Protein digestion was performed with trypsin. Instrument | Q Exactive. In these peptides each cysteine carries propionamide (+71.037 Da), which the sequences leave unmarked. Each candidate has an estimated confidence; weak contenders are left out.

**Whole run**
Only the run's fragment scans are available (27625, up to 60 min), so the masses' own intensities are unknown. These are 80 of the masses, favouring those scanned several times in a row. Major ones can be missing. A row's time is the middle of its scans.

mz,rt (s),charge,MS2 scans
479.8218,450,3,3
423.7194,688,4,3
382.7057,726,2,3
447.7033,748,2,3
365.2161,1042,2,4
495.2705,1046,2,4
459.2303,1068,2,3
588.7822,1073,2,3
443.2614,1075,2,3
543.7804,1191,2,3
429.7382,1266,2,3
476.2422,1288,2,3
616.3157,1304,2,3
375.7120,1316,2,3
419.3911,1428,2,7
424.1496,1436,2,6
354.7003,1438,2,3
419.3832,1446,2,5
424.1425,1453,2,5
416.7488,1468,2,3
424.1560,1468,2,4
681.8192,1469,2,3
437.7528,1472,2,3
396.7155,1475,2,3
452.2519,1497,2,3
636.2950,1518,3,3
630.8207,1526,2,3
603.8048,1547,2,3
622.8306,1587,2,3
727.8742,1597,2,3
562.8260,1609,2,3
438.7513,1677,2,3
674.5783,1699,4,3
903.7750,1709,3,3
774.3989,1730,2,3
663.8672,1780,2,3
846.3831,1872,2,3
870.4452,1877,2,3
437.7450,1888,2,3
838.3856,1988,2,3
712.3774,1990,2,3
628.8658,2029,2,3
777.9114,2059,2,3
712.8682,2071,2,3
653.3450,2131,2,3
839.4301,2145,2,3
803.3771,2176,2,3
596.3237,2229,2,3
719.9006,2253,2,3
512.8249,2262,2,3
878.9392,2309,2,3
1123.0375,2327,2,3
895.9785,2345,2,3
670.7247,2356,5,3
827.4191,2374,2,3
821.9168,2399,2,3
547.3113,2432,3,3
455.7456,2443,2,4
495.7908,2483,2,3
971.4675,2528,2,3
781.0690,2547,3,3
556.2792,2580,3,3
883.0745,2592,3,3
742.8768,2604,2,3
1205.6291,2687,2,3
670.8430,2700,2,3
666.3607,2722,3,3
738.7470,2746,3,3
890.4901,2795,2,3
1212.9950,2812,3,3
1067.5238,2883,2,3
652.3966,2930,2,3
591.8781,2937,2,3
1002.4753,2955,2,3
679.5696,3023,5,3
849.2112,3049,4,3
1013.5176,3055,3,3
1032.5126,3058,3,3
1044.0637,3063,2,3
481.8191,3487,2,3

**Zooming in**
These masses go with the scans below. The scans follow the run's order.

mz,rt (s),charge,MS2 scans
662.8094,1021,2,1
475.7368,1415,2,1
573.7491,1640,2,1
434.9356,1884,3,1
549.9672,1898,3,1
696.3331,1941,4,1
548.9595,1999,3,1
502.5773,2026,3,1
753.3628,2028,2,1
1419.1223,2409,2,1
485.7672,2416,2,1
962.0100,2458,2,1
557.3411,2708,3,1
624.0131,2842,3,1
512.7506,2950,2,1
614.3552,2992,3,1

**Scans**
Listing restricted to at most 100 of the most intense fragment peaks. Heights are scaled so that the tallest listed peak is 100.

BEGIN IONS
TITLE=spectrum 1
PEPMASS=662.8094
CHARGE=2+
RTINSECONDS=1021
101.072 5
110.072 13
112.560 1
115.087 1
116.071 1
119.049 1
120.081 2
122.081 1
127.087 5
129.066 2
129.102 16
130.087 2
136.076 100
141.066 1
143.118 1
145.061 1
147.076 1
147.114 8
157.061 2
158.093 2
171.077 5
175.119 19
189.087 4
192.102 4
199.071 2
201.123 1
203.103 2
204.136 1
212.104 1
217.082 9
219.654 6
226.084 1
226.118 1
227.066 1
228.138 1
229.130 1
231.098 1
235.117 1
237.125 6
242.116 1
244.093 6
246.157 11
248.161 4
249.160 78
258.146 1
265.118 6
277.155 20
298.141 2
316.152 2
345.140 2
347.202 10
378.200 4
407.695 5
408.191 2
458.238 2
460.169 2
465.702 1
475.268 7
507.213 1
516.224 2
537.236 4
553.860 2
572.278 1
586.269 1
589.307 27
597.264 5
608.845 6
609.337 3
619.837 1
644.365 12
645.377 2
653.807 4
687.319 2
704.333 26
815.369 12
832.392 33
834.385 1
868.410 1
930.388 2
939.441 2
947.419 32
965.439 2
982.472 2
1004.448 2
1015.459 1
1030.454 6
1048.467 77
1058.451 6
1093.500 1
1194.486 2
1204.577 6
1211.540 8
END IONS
Rank 1: LYTDQDNQTAR - confident, 99%
Identified fragments:
136.08,Y immonium
249.16,a2
1048.47,y9
832.39,y7
947.42,y8
589.31,y5
704.33,y6
277.16,b2
175.12,y1
815.37,y7-NH3
246.16,y2
347.20,y3
217.08,internal TD
1211.54,y10
475.27,y4
237.13,internal YT-CO
265.12,internal YT
1030.45,y9-H2O
244.09,internal DQ
101.07,Q immonium
597.26,y10-H2O^2+
407.70,y7-H2O^2+
653.81,precursor-H2O^2+
189.09,internal TD-CO
378.20,b3
930.39,y8-NH3
458.24,y4-NH3
345.14,internal TDQ
199.07,internal TD-H2O
516.22,y9-NH3^2+
158.09,y1-NH3
460.17,internal TDQD
572.28,y5-NH3
465.70,y8-NH3^2+
229.13,y2-NH3

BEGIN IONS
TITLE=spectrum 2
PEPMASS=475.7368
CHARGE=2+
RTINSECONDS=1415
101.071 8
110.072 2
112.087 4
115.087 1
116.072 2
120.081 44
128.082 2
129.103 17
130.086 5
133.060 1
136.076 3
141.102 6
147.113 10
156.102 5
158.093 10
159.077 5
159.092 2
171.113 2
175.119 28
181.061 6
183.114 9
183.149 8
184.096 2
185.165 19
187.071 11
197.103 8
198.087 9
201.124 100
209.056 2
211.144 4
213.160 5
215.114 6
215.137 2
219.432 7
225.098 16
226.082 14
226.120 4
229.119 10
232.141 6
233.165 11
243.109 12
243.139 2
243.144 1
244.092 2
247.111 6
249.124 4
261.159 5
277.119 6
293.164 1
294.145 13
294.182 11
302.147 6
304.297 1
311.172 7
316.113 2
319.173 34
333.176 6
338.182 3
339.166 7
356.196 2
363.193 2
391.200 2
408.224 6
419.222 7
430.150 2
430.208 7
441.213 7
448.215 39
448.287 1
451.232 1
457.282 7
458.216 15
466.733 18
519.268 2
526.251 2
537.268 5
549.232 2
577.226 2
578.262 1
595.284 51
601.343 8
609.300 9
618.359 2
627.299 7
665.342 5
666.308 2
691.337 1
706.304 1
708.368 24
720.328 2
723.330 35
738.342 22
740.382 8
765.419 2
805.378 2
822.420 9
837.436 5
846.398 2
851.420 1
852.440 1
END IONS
Rank 1: QNLFESGR - probable, 90%
Identified fragments:
595.28,y5
120.08,F immonium
448.22,y4
319.17,y3
175.12,y1
708.37,y6
466.73,precursor-H2O^2+
225.10,b2-H2O
226.08,b2-NH3
243.11,b2
158.09,y1-NH3
101.07,a1
339.17,b3-NH3
430.21,y4-H2O
232.14,y2
302.15,y3-NH3
215.11,a2
112.09,R-NH3 immonium
338.18,b3-H2O
356.20,b3
805.38,y7-NH3
691.34,y6-NH3
578.26,y5-NH3

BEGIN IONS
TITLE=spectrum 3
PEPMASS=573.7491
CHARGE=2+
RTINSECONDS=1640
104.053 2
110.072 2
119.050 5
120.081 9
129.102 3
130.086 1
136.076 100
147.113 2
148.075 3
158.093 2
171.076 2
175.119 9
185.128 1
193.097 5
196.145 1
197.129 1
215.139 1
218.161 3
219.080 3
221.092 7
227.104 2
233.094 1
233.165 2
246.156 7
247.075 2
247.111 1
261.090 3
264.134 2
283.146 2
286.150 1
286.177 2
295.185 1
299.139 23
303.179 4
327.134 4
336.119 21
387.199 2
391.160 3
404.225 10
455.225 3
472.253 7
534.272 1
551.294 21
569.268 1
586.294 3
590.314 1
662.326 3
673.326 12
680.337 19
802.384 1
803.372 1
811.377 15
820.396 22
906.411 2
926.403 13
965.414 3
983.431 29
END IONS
Rank 1: YGDMEFTGAR - confident, 99%
Identified fragments:
136.08,Y immonium
983.43,y9
551.29,y5
336.12,b3
680.34,y6
811.38,y7
926.40,y8
404.23,y4
175.12,y1
120.08,F immonium
221.09,b2
246.16,y2
193.10,a2
303.18,y3
261.09,internal ME
662.33,y6-H2O
219.08,internal DM-CO
965.41,y9-H2O
104.05,M immonium
158.09,y1-NH3
387.20,y4-NH3
247.08,internal DM
233.09,internal ME-CO
286.15,y3-NH3
534.27,y5-NH3

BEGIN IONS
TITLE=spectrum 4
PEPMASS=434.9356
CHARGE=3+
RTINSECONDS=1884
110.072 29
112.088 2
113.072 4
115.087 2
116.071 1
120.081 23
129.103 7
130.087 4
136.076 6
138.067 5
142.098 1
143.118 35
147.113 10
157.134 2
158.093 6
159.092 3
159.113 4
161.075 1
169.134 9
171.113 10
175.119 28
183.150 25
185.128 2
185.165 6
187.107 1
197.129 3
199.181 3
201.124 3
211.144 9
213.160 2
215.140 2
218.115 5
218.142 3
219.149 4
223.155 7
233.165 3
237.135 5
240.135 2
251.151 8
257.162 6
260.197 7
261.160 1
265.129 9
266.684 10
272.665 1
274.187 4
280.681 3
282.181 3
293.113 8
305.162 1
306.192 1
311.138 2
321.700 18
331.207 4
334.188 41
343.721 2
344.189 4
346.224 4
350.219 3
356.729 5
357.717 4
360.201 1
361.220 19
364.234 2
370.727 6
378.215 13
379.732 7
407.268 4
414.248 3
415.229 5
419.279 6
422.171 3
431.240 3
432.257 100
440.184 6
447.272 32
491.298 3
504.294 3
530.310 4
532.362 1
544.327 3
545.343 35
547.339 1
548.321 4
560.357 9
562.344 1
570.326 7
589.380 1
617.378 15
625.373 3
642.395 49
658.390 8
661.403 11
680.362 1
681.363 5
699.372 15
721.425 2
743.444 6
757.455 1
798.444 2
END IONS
Rank 1: PVHILTPIASVR - confident, 99%
Identified fragments:
432.26,y4
642.40,y6
334.19,b3
545.34,y5
447.27,b4
110.07,H immonium
175.12,y1
183.15,internal PI-CO
361.22,y3
321.70,y6^2+
661.40,b6
560.36,b5
211.14,internal PI
169.13,a2
251.15,internal HI
379.73,b7^2+
223.16,internal HI-CO
370.73,b7-H2O^2+
257.16,y2-NH3
743.44,y7
158.09,y1-NH3
419.28,a4
237.14,internal VH
415.23,y4-NH3
159.11,internal SV-CO
331.21,b6^2+
274.19,y2
414.25,y4-H2O
280.68,b5^2+
625.37,y6-NH3
282.18,internal PIA
197.13,b2
350.22,internal VHI
364.23,internal HIL
215.14,internal LT
157.13,internal IA-CO
185.13,internal IA
112.09,R-NH3 immonium
187.11,internal SV
532.36,a5
306.19,a3

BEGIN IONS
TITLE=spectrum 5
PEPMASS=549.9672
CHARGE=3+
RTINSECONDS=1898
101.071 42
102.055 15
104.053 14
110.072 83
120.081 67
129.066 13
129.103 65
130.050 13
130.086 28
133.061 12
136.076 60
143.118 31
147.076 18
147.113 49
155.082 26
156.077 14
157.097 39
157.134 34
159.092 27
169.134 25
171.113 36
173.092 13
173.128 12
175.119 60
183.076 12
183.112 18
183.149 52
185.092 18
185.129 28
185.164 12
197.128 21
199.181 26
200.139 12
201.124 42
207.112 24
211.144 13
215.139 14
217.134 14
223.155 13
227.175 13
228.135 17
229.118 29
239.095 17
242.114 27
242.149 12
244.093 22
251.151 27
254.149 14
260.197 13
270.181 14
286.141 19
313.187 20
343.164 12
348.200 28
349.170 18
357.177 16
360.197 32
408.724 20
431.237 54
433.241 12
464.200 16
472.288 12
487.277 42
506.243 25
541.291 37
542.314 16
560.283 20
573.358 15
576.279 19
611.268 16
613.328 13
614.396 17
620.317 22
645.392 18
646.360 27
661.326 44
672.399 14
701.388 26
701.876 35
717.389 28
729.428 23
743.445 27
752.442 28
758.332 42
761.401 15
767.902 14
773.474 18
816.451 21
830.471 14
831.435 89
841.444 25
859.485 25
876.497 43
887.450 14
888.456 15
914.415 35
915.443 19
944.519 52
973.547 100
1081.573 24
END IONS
Rank 1: IDQPLHLGITEAGGAR - confident, 99%
Identified fragments:
831.44,y9
110.07,H immonium
175.12,y1
431.24,y5
944.52,y10
661.33,y7
201.12,a2
101.07,Q immonium
541.29,y11^2+
701.88,b14^2+
360.20,y4
229.12,b2
348.20,internal PLH
646.36,y13^2+
701.39,y14-H2O^2+
1081.57,y11
560.28,y6
357.18,b3
102.06,E immonium
767.90,y15^2+
Probably mixed in: SPGVFFDSDK (2+, m/z 549.76): y1 147.11, b2 185.09, b3 242.11, y3 349.17, y4 464.20, y5 611.27, y6 758.33

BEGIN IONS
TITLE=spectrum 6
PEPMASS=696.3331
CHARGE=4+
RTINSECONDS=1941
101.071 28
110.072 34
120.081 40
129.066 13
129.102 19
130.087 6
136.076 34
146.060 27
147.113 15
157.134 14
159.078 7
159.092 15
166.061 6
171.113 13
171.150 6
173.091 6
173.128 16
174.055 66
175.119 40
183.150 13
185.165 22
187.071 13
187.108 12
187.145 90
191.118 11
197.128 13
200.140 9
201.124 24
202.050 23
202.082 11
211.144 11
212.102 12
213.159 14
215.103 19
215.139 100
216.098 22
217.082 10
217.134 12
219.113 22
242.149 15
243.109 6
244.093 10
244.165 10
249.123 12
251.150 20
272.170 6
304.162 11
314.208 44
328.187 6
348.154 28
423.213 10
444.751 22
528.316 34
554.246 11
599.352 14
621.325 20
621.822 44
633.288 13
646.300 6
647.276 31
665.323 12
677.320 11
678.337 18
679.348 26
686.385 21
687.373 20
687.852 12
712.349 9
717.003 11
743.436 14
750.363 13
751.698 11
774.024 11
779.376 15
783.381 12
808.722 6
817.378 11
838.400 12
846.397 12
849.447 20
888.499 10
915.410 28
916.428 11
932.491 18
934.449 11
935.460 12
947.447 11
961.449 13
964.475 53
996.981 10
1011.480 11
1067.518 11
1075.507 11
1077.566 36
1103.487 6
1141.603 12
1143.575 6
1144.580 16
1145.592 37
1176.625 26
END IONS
Rank 1: no reliable match

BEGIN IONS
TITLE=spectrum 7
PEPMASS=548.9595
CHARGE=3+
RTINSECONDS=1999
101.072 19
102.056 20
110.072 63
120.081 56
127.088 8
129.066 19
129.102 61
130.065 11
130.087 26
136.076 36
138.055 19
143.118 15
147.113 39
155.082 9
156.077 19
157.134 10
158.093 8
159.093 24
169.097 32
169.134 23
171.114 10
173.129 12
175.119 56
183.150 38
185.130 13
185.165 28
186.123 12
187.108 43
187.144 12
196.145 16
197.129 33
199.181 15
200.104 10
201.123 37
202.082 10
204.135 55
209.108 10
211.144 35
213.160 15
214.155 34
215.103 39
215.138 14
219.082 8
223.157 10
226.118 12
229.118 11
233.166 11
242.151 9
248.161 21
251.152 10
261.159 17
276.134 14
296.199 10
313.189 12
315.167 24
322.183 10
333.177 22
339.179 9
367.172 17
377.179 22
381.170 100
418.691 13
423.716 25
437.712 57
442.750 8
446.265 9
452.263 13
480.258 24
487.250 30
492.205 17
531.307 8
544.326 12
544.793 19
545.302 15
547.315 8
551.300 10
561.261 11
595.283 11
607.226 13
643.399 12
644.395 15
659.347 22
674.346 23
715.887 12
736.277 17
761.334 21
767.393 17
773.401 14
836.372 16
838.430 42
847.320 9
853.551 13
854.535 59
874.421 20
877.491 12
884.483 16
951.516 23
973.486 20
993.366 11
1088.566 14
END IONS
Rank 1: VDIGTAHIAGYTLEGK - confident, 99%
Identified fragments:
110.07,H immonium
129.10,y1-H2O
204.14,y2
187.11,a2
838.43,y8
147.11,y1
215.10,b2
136.08,Y immonium
130.09,y1-NH3
315.17,y3-H2O
951.52,y9
659.35,y13^2+
333.18,y3
102.06,E immonium
544.79,y10^2+
767.39,y7
367.17,internal GTAH
1088.57,y10
773.40,y15^2+
715.89,y14^2+
186.12,y2-H2O
242.15,internal IAG
446.27,y4
547.32,y5

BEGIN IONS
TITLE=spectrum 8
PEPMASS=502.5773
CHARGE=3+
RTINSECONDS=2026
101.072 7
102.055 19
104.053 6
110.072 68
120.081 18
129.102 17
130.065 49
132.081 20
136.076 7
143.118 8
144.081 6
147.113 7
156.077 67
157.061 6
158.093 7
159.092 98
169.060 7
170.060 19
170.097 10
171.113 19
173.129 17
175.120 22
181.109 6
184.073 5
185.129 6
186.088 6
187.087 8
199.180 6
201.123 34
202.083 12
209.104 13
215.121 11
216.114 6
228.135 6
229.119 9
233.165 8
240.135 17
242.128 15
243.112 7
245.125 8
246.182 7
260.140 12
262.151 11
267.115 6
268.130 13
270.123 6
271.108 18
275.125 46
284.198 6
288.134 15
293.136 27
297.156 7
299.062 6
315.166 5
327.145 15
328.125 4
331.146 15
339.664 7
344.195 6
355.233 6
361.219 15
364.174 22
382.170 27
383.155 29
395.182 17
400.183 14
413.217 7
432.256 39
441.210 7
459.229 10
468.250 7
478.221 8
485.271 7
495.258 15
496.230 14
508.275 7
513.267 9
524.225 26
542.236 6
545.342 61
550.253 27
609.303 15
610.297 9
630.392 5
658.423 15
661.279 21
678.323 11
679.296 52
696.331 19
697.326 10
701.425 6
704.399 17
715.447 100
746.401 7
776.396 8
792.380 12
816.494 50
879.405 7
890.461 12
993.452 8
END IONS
Rank 1: QGVDINSIEWAHH - confident, 99%
Identified fragments:
159.09,W immonium
110.07,H immonium
156.08,y1
679.30,y5
275.13,y2-H2O
383.16,b4-NH3
550.25,y4
293.14,y2
382.17,b4-H2O
524.23,internal EWAH
364.17,y3
661.28,y5-H2O
102.06,E immonium
696.33,b7-H2O
395.18,internal WAH
609.30,b6-H2O
495.26,b5-H2O
331.15,y5-H2O^2+
400.18,b4
268.13,b3-NH3
792.38,y6
513.27,b5
993.45,y8
158.09,a2
485.27,a5
169.06,b2-NH3
879.41,y7
297.16,internal INS-H2O
101.07,a1
186.09,b2
315.17,internal INS

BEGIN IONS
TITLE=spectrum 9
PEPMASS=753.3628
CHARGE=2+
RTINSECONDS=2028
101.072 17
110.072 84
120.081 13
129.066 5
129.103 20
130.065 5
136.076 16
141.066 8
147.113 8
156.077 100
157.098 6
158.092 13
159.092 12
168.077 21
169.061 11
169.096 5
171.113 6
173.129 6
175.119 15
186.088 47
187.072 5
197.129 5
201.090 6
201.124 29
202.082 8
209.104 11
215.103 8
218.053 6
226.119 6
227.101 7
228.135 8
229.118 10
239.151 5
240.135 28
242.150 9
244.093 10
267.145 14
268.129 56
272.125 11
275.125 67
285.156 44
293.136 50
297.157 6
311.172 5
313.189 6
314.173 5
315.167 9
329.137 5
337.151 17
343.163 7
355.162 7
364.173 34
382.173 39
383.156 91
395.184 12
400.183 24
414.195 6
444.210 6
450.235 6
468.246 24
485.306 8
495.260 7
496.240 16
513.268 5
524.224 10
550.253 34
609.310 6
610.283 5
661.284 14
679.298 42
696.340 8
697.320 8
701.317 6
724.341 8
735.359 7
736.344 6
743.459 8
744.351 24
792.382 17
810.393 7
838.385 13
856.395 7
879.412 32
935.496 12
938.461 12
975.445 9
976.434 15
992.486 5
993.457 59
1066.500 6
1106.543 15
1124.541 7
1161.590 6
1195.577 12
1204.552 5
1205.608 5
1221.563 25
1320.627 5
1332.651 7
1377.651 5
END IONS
Same neutral mass as scan 8, in a different charge state and at about the same time. Shared peaks include scan 8's y1, y2, y3, y4, y5, y6, y7 and y8.
Rank 1: QGVDINSIEWAHH - confident, 99%
Identified fragments:
156.08,y1
383.16,b4-NH3
110.07,H immonium
275.13,y2-H2O
993.46,y8
268.13,b3-NH3
293.14,y2
186.09,b2
285.16,b3
679.30,y5
382.17,b4-H2O
364.17,y3
550.25,y4
879.41,y7
201.12,internal SI
1221.56,y10
744.35,precursor-H2O^2+
400.18,b4
168.08,b2-H2O
129.10,internal GV-CO
792.38,y6
101.07,a1
496.24,b5-NH3
1106.54,y9
976.43,y8-NH3
267.15,b3-H2O
661.28,y5-H2O
158.09,a2
159.09,W immonium
938.46,b9-H2O
395.18,internal WAH
1195.58,b11-H2O
272.13,internal GVD
209.10,internal AH
169.06,b2-NH3
524.22,internal EWAH
229.12,internal DI
315.17,internal INS
975.45,y8-H2O
215.10,internal VD
202.08,internal NS
697.32,b7-NH3
228.14,internal IN
343.16,internal DIN
1124.54,b10-H2O
495.26,b5-H2O
810.39,b8-NH3
444.21,internal NSIE
173.13,internal SI-CO
297.16,internal INS-H2O
157.10,internal GV
1320.63,y11
513.27,b5
610.28,b6-NH3
1377.65,y12

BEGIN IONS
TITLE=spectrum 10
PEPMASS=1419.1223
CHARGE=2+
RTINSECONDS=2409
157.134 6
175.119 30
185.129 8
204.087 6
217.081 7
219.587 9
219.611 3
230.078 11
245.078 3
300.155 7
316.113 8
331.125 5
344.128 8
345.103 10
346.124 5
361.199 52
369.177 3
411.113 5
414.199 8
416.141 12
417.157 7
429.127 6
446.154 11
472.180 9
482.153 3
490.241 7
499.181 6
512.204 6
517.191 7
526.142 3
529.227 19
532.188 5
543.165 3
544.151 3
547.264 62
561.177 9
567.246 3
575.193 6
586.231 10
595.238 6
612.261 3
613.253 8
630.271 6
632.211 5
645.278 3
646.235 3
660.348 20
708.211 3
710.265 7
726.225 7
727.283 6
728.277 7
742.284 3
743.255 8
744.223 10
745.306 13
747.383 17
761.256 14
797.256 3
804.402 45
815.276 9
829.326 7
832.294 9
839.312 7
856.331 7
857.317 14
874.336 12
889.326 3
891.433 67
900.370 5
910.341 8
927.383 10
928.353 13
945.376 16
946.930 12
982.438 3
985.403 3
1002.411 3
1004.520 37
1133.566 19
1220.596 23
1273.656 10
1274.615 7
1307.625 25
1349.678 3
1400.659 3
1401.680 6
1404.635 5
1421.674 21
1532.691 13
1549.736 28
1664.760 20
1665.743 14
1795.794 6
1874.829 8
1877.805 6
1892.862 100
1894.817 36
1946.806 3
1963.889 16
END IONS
Rank 1: LADNDTDEAPMDQNSSELSGSIGEWR - confident, 99%
Identified fragments:
1892.86,y17
891.43,y8
547.26,y4
361.20,y2
804.40,y7
1004.52,y9
175.12,y1
1549.74,y14
1307.63,y12
1220.60,y11
1421.67,y13
660.35,y5
1664.76,y15
1133.57,y10
529.23,b5
747.38,y6
945.38,b9
1963.89,y18
857.32,b8-NH3
1532.69,y14-NH3
745.31,b7
928.35,b9-NH3
416.14,internal ADND
946.93,y17^2+
874.34,b8
230.08,internal DN
446.15,internal DNDT
927.38,b9-H2O
586.23,internal PMDQN
345.10,internal DND
344.13,internal PMD
185.13,b2
1874.83,y17-H2O
613.25,b6-NH3
414.20,b4
316.11,internal DEA
490.24,y3
300.16,b3
728.28,b7-NH3
217.08,internal DT
856.33,b8-H2O
512.20,b5-NH3
1795.79,y16
727.28,b7-H2O
630.27,b6
157.13,a2
346.12,internal TDE
1404.64,y13-NH3
331.13,internal NDT
982.44,y18^2+
612.26,b6-H2O
245.08,internal DE
1946.81,b18

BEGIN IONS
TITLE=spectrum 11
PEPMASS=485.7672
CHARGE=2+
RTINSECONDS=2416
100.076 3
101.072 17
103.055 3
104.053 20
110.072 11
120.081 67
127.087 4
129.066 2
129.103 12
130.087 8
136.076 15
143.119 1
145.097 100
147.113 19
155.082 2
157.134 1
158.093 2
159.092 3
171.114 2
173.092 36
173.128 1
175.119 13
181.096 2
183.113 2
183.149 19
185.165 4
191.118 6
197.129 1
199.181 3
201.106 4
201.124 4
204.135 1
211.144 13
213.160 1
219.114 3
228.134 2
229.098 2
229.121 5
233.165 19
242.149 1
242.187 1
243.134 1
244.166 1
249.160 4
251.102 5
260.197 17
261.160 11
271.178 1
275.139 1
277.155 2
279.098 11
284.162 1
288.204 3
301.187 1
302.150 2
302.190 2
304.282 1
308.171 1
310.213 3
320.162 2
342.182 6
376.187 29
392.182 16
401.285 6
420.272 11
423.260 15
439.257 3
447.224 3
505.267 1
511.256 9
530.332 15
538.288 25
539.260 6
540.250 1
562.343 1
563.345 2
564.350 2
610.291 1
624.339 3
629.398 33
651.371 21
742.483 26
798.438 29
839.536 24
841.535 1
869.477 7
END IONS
Rank 1: TAFIDYLK - confident, 99%
Identified fragments:
145.10,a2
120.08,F immonium
173.09,b2
376.19,internal FID
798.44,y6
538.29,y4
651.37,y5
147.11,y1
233.17,internal FI-CO
260.20,y2
392.18,internal IDY
423.26,y3
136.08,Y immonium
129.10,y1-H2O
279.10,internal DY
261.16,internal FI
130.09,y1-NH3
869.48,y7
191.12,internal AF-CO
251.10,internal DY-CO
249.16,internal YL-CO
447.22,internal AFID
219.11,internal AF
320.16,b3
155.08,b2-H2O
302.15,b3-H2O
277.16,internal YL
242.19,y2-H2O
505.27,internal IDYL
Probably mixed in: MPLVEIIR (2+, m/z 485.79): y1 175.12, y2 288.20, y3 401.29, y4 530.33, y5 629.40, y6 742.48, y7 839.54

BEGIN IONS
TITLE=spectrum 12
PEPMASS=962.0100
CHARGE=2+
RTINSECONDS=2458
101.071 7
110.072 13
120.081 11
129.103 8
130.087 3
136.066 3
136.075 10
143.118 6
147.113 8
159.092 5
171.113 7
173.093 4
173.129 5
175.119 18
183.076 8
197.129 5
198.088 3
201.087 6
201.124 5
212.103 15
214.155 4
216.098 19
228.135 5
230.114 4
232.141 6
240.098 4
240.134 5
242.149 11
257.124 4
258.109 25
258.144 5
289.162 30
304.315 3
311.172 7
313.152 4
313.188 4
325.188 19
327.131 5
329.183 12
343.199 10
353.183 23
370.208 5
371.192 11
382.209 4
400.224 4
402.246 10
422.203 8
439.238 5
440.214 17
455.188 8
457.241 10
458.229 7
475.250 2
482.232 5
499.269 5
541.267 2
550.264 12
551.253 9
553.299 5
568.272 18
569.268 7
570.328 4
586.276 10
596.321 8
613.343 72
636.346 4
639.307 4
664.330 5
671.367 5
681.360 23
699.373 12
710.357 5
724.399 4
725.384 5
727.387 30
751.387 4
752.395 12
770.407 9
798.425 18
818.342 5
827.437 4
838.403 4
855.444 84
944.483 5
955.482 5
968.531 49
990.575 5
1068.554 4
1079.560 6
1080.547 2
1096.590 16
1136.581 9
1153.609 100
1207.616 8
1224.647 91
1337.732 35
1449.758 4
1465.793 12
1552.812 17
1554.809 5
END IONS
Rank 1: EAGLSQLAGQLGANPNLGGR - confident, 99%
Identified fragments:
1153.61,y12
1224.65,y13
855.44,y9
613.34,y6
968.53,y10
1337.73,y14
727.39,y7
289.16,y3
258.11,b3
353.18,b4-H2O
681.36,b7-H2O
325.19,internal PNL
216.10,internal SQ
175.12,y1
568.27,b6-H2O
798.43,y8
1552.81,y16
440.21,b5-H2O
1096.59,y11
212.10,internal NP
752.40,b8-H2O
1465.79,y15
329.18,internal LSQ
699.37,b7
242.15,internal QL
371.19,b4
586.28,b6
402.25,y4
343.20,a4
770.41,b8
1136.58,y12-NH3
1207.62,y13-NH3
183.08,b2-H2O
596.32,y6-NH3
101.07,Q immonium
458.23,b5
311.17,internal LSQ-H2O
171.11,internal GL
1079.56,y11-NH3
232.14,y2
143.12,internal GL-CO
201.09,b2
258.14,internal GLS
370.21,internal QLAG
228.14,internal NL
240.13,internal GLS-H2O
173.13,internal LS-CO
955.48,b10
201.12,internal LS
710.36,y7-NH3
499.27,y5-NH3
313.19,internal QLA
173.09,a2
382.21,internal PNLG
240.10,b3-H2O
257.12,internal AGQ
214.16,internal QL-CO
827.44,b9
230.11,a3
198.09,internal SQ-H2O

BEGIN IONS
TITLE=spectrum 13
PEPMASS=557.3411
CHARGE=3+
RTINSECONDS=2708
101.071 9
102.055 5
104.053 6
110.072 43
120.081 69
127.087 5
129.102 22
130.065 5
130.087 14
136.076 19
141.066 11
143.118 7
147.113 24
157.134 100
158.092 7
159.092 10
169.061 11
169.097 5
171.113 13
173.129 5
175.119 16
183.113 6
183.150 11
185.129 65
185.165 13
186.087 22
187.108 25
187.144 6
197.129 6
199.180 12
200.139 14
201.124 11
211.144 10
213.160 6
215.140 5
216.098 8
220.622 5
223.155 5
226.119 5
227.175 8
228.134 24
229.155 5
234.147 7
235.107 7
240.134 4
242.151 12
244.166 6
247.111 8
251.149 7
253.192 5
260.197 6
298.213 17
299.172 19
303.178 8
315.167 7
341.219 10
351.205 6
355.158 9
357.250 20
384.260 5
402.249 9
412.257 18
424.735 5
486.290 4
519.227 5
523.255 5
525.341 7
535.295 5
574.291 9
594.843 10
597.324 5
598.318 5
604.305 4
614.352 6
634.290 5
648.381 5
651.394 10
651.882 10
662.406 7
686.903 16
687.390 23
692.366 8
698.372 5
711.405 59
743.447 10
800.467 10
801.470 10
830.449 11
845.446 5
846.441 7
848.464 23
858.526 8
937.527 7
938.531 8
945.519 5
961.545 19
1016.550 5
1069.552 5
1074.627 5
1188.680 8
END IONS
Rank 1: ALLALNILHPQEPLK - confident, 99%
Identified fragments:
157.13,a2
185.13,b2
711.41,y6
110.07,H immonium
147.11,y1
848.46,y7
129.10,y1-H2O
357.25,y3
961.55,y8
299.17,internal ALN
412.26,internal LALN
298.21,b3
686.90,y12^2+
130.09,y1-NH3
830.45,y7-H2O
341.22,internal LNI
743.45,y13^2+
594.84,y10^2+
101.07,Q immonium
1188.68,y10
260.20,y2
614.35,y5
102.06,E immonium
1074.63,y9
424.74,y7^2+
597.32,y5-NH3
648.38,b12-H2O^2+
486.29,y4
Probably mixed in: ANVSQVMHIIGDVAGR (3+, m/z 556.30): y1 175.12, b2 186.09, y3 303.18, y4 402.25, y6 574.29, y8 800.47, y9 937.53

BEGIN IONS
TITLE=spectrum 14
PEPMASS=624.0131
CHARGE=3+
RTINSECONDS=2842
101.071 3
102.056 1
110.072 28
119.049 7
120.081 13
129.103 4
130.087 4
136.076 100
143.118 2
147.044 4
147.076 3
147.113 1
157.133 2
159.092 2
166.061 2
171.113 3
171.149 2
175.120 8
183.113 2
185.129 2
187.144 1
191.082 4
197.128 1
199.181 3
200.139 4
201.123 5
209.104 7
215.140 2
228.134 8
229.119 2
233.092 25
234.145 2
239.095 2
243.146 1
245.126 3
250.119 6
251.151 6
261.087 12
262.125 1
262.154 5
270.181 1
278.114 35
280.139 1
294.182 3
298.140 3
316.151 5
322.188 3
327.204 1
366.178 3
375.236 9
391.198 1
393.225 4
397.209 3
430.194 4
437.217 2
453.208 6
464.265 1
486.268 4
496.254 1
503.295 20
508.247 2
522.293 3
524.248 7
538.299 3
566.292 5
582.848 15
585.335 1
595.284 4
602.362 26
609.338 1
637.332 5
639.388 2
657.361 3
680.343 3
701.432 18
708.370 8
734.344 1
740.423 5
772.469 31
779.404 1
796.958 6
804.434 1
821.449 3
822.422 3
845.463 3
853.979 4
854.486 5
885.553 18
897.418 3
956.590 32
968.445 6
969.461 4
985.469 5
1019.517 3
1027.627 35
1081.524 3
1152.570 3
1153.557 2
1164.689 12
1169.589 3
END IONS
Rank 1: YNLSDIHAAIAVVQLSR - confident, 99%
Identified fragments:
136.08,Y immonium
1027.63,y10
278.11,b2
956.59,y9
772.47,y7
110.07,H immonium
602.36,y5
503.30,y4
885.55,y8
701.43,y6
582.85,y11^2+
1164.69,y11
261.09,b2-NH3
375.24,y3
175.12,y1
228.13,internal NL
209.10,internal HA
796.96,y15^2+
453.21,internal SDIH
250.12,a2
968.45,b9-NH3
251.15,internal IH
740.42,y14^2+
201.12,internal LS
985.47,b9
854.49,y16^2+ iso1
316.15,internal LSD
262.15,y2
200.14,internal NL-CO
486.27,y4-NH3
853.98,y16^2+
430.19,internal NLSD
393.23,internal IHAA
845.46,y16-NH3^2+
897.42,b8-NH3
298.14,internal LSD-H2O
1152.57,b11-NH3
101.07,Q immonium
322.19,internal IHA
1169.59,b11
245.13,y2-NH3
171.11,internal AV
1081.52,b10-NH3
366.18,internal DIH
157.13,internal AI-CO
639.39,y12^2+
183.11,internal LS-H2O
229.12,internal DI
143.12,internal AV-CO
185.13,internal AI
437.22,internal DIHA
585.34,y5-NH3
391.20,b3
270.18,internal AVV
280.14,internal HAA
327.20,internal VVQ
243.15,y4-H2O^2+

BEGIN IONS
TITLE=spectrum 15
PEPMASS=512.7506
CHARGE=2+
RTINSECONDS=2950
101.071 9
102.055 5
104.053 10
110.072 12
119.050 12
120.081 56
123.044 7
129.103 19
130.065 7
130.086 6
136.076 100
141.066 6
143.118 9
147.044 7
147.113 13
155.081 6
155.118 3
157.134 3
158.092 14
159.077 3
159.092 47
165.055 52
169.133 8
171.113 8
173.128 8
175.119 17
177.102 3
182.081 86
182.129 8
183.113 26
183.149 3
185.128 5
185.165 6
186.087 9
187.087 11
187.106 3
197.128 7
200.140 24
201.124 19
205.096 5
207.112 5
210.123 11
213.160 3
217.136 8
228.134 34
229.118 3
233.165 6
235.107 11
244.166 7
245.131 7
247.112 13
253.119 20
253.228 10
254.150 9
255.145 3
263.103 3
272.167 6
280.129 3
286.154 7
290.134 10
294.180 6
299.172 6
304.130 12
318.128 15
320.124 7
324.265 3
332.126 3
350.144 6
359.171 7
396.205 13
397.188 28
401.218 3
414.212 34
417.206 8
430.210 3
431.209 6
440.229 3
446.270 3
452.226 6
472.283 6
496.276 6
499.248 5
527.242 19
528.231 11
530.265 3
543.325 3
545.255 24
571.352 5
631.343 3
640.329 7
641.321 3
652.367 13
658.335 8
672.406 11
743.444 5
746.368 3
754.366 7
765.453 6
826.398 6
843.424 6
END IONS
Rank 1: QVWMLNAY - confident, 99%
Identified fragments:
136.08,Y immonium
182.08,y1
159.09,W immonium
228.13,b2
414.21,b3
397.19,b3-NH3
545.26,b4
200.14,a2
253.12,y2
527.24,b4-H2O
318.13,internal WM
158.09,internal NA-CO
396.21,b3-H2O
528.23,b4-NH3
235.11,y2-H2O
210.12,b2-H2O
290.13,internal WM-CO
104.05,M immonium
186.09,internal NA
101.07,a1
217.14,internal ML-CO
658.34,b5
640.33,b5-H2O
754.37,b6-H2O
245.13,internal ML
286.15,internal VW
431.21,internal WML
826.40,b7-NH3
299.17,internal LNA
843.42,b7
430.21,internal MLNA

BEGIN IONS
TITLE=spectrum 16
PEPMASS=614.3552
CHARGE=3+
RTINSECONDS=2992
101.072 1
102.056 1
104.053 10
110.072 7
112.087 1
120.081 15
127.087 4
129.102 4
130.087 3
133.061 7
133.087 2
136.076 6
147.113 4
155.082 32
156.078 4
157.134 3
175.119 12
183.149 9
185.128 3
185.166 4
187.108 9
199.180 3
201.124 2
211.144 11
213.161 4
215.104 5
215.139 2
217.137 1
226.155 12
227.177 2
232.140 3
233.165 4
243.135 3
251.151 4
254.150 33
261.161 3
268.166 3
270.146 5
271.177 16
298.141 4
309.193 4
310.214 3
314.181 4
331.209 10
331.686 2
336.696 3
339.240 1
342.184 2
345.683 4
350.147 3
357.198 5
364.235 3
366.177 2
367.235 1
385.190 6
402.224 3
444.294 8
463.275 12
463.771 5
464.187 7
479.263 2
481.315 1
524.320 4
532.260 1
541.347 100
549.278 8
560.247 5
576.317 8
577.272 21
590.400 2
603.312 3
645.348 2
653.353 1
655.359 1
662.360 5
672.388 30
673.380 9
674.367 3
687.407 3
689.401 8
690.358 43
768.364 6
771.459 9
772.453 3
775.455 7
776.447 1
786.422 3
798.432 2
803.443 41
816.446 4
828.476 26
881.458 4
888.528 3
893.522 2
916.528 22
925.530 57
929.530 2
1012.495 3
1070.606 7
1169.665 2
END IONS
Rank 1: NPDHLLILPGVMPIVGR - confident, 99%
Identified fragments:
541.35,y5
925.53,y9
690.36,b6
803.44,b7
254.15,internal PGV
155.08,internal PG
672.39,y6
828.48,y8
916.53,b8
577.27,b5
271.18,y5^2+
175.12,y1
211.14,internal LP
331.21,y3
104.05,M immonium
183.15,internal LP-CO
771.46,y7
576.32,internal PDHLL
444.29,y4
549.28,a5
689.40,internal PDHLLI
464.19,b4
1070.61,b10
110.07,H immonium
385.19,internal PGVM
662.36,a6
560.25,b5-NH3
314.18,y3-NH3
524.32,y5-NH3
127.09,internal PG-CO
213.16,internal IV
185.17,internal IV-CO
251.15,internal HL
345.68,b6^2+
786.42,b7-NH3
232.14,y2
402.22,b7^2+
888.53,a8
268.17,internal LPG
336.70,y6^2+
310.21,internal PIV
350.15,internal PDH
364.24,internal HLL
199.18,internal LL-CO
227.18,internal LL
342.18,internal MPI
366.18,internal DHL
1169.67,b11
479.26,internal DHLL
655.36,y6-NH3
112.09,R-NH3 immonium
367.24,internal LPGV

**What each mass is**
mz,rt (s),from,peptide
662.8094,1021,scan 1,LYTDQDNQTAR
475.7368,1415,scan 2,QNLFESGR
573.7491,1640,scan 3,YGDMEFTGAR
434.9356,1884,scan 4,PVHILTPIASVR
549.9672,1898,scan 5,IDQPLHLGITEAGGAR
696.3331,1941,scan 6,no label
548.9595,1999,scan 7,VDIGTAHIAGYTLEGK
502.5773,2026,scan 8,QGVDINSIEWAHH
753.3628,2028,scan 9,QGVDINSIEWAHH
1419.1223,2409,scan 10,LADNDTDEAPMDQNSSELSGSIGEWR
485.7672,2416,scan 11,TAFIDYLK
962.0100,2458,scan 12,EAGLSQLAGQLGANPNLGGR
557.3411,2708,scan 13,ALLALNILHPQEPLK
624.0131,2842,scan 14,YNLSDIHAAIAVVQLSR
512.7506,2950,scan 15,QVWMLNAY
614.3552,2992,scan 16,NPDHLLILPGVMPIVGR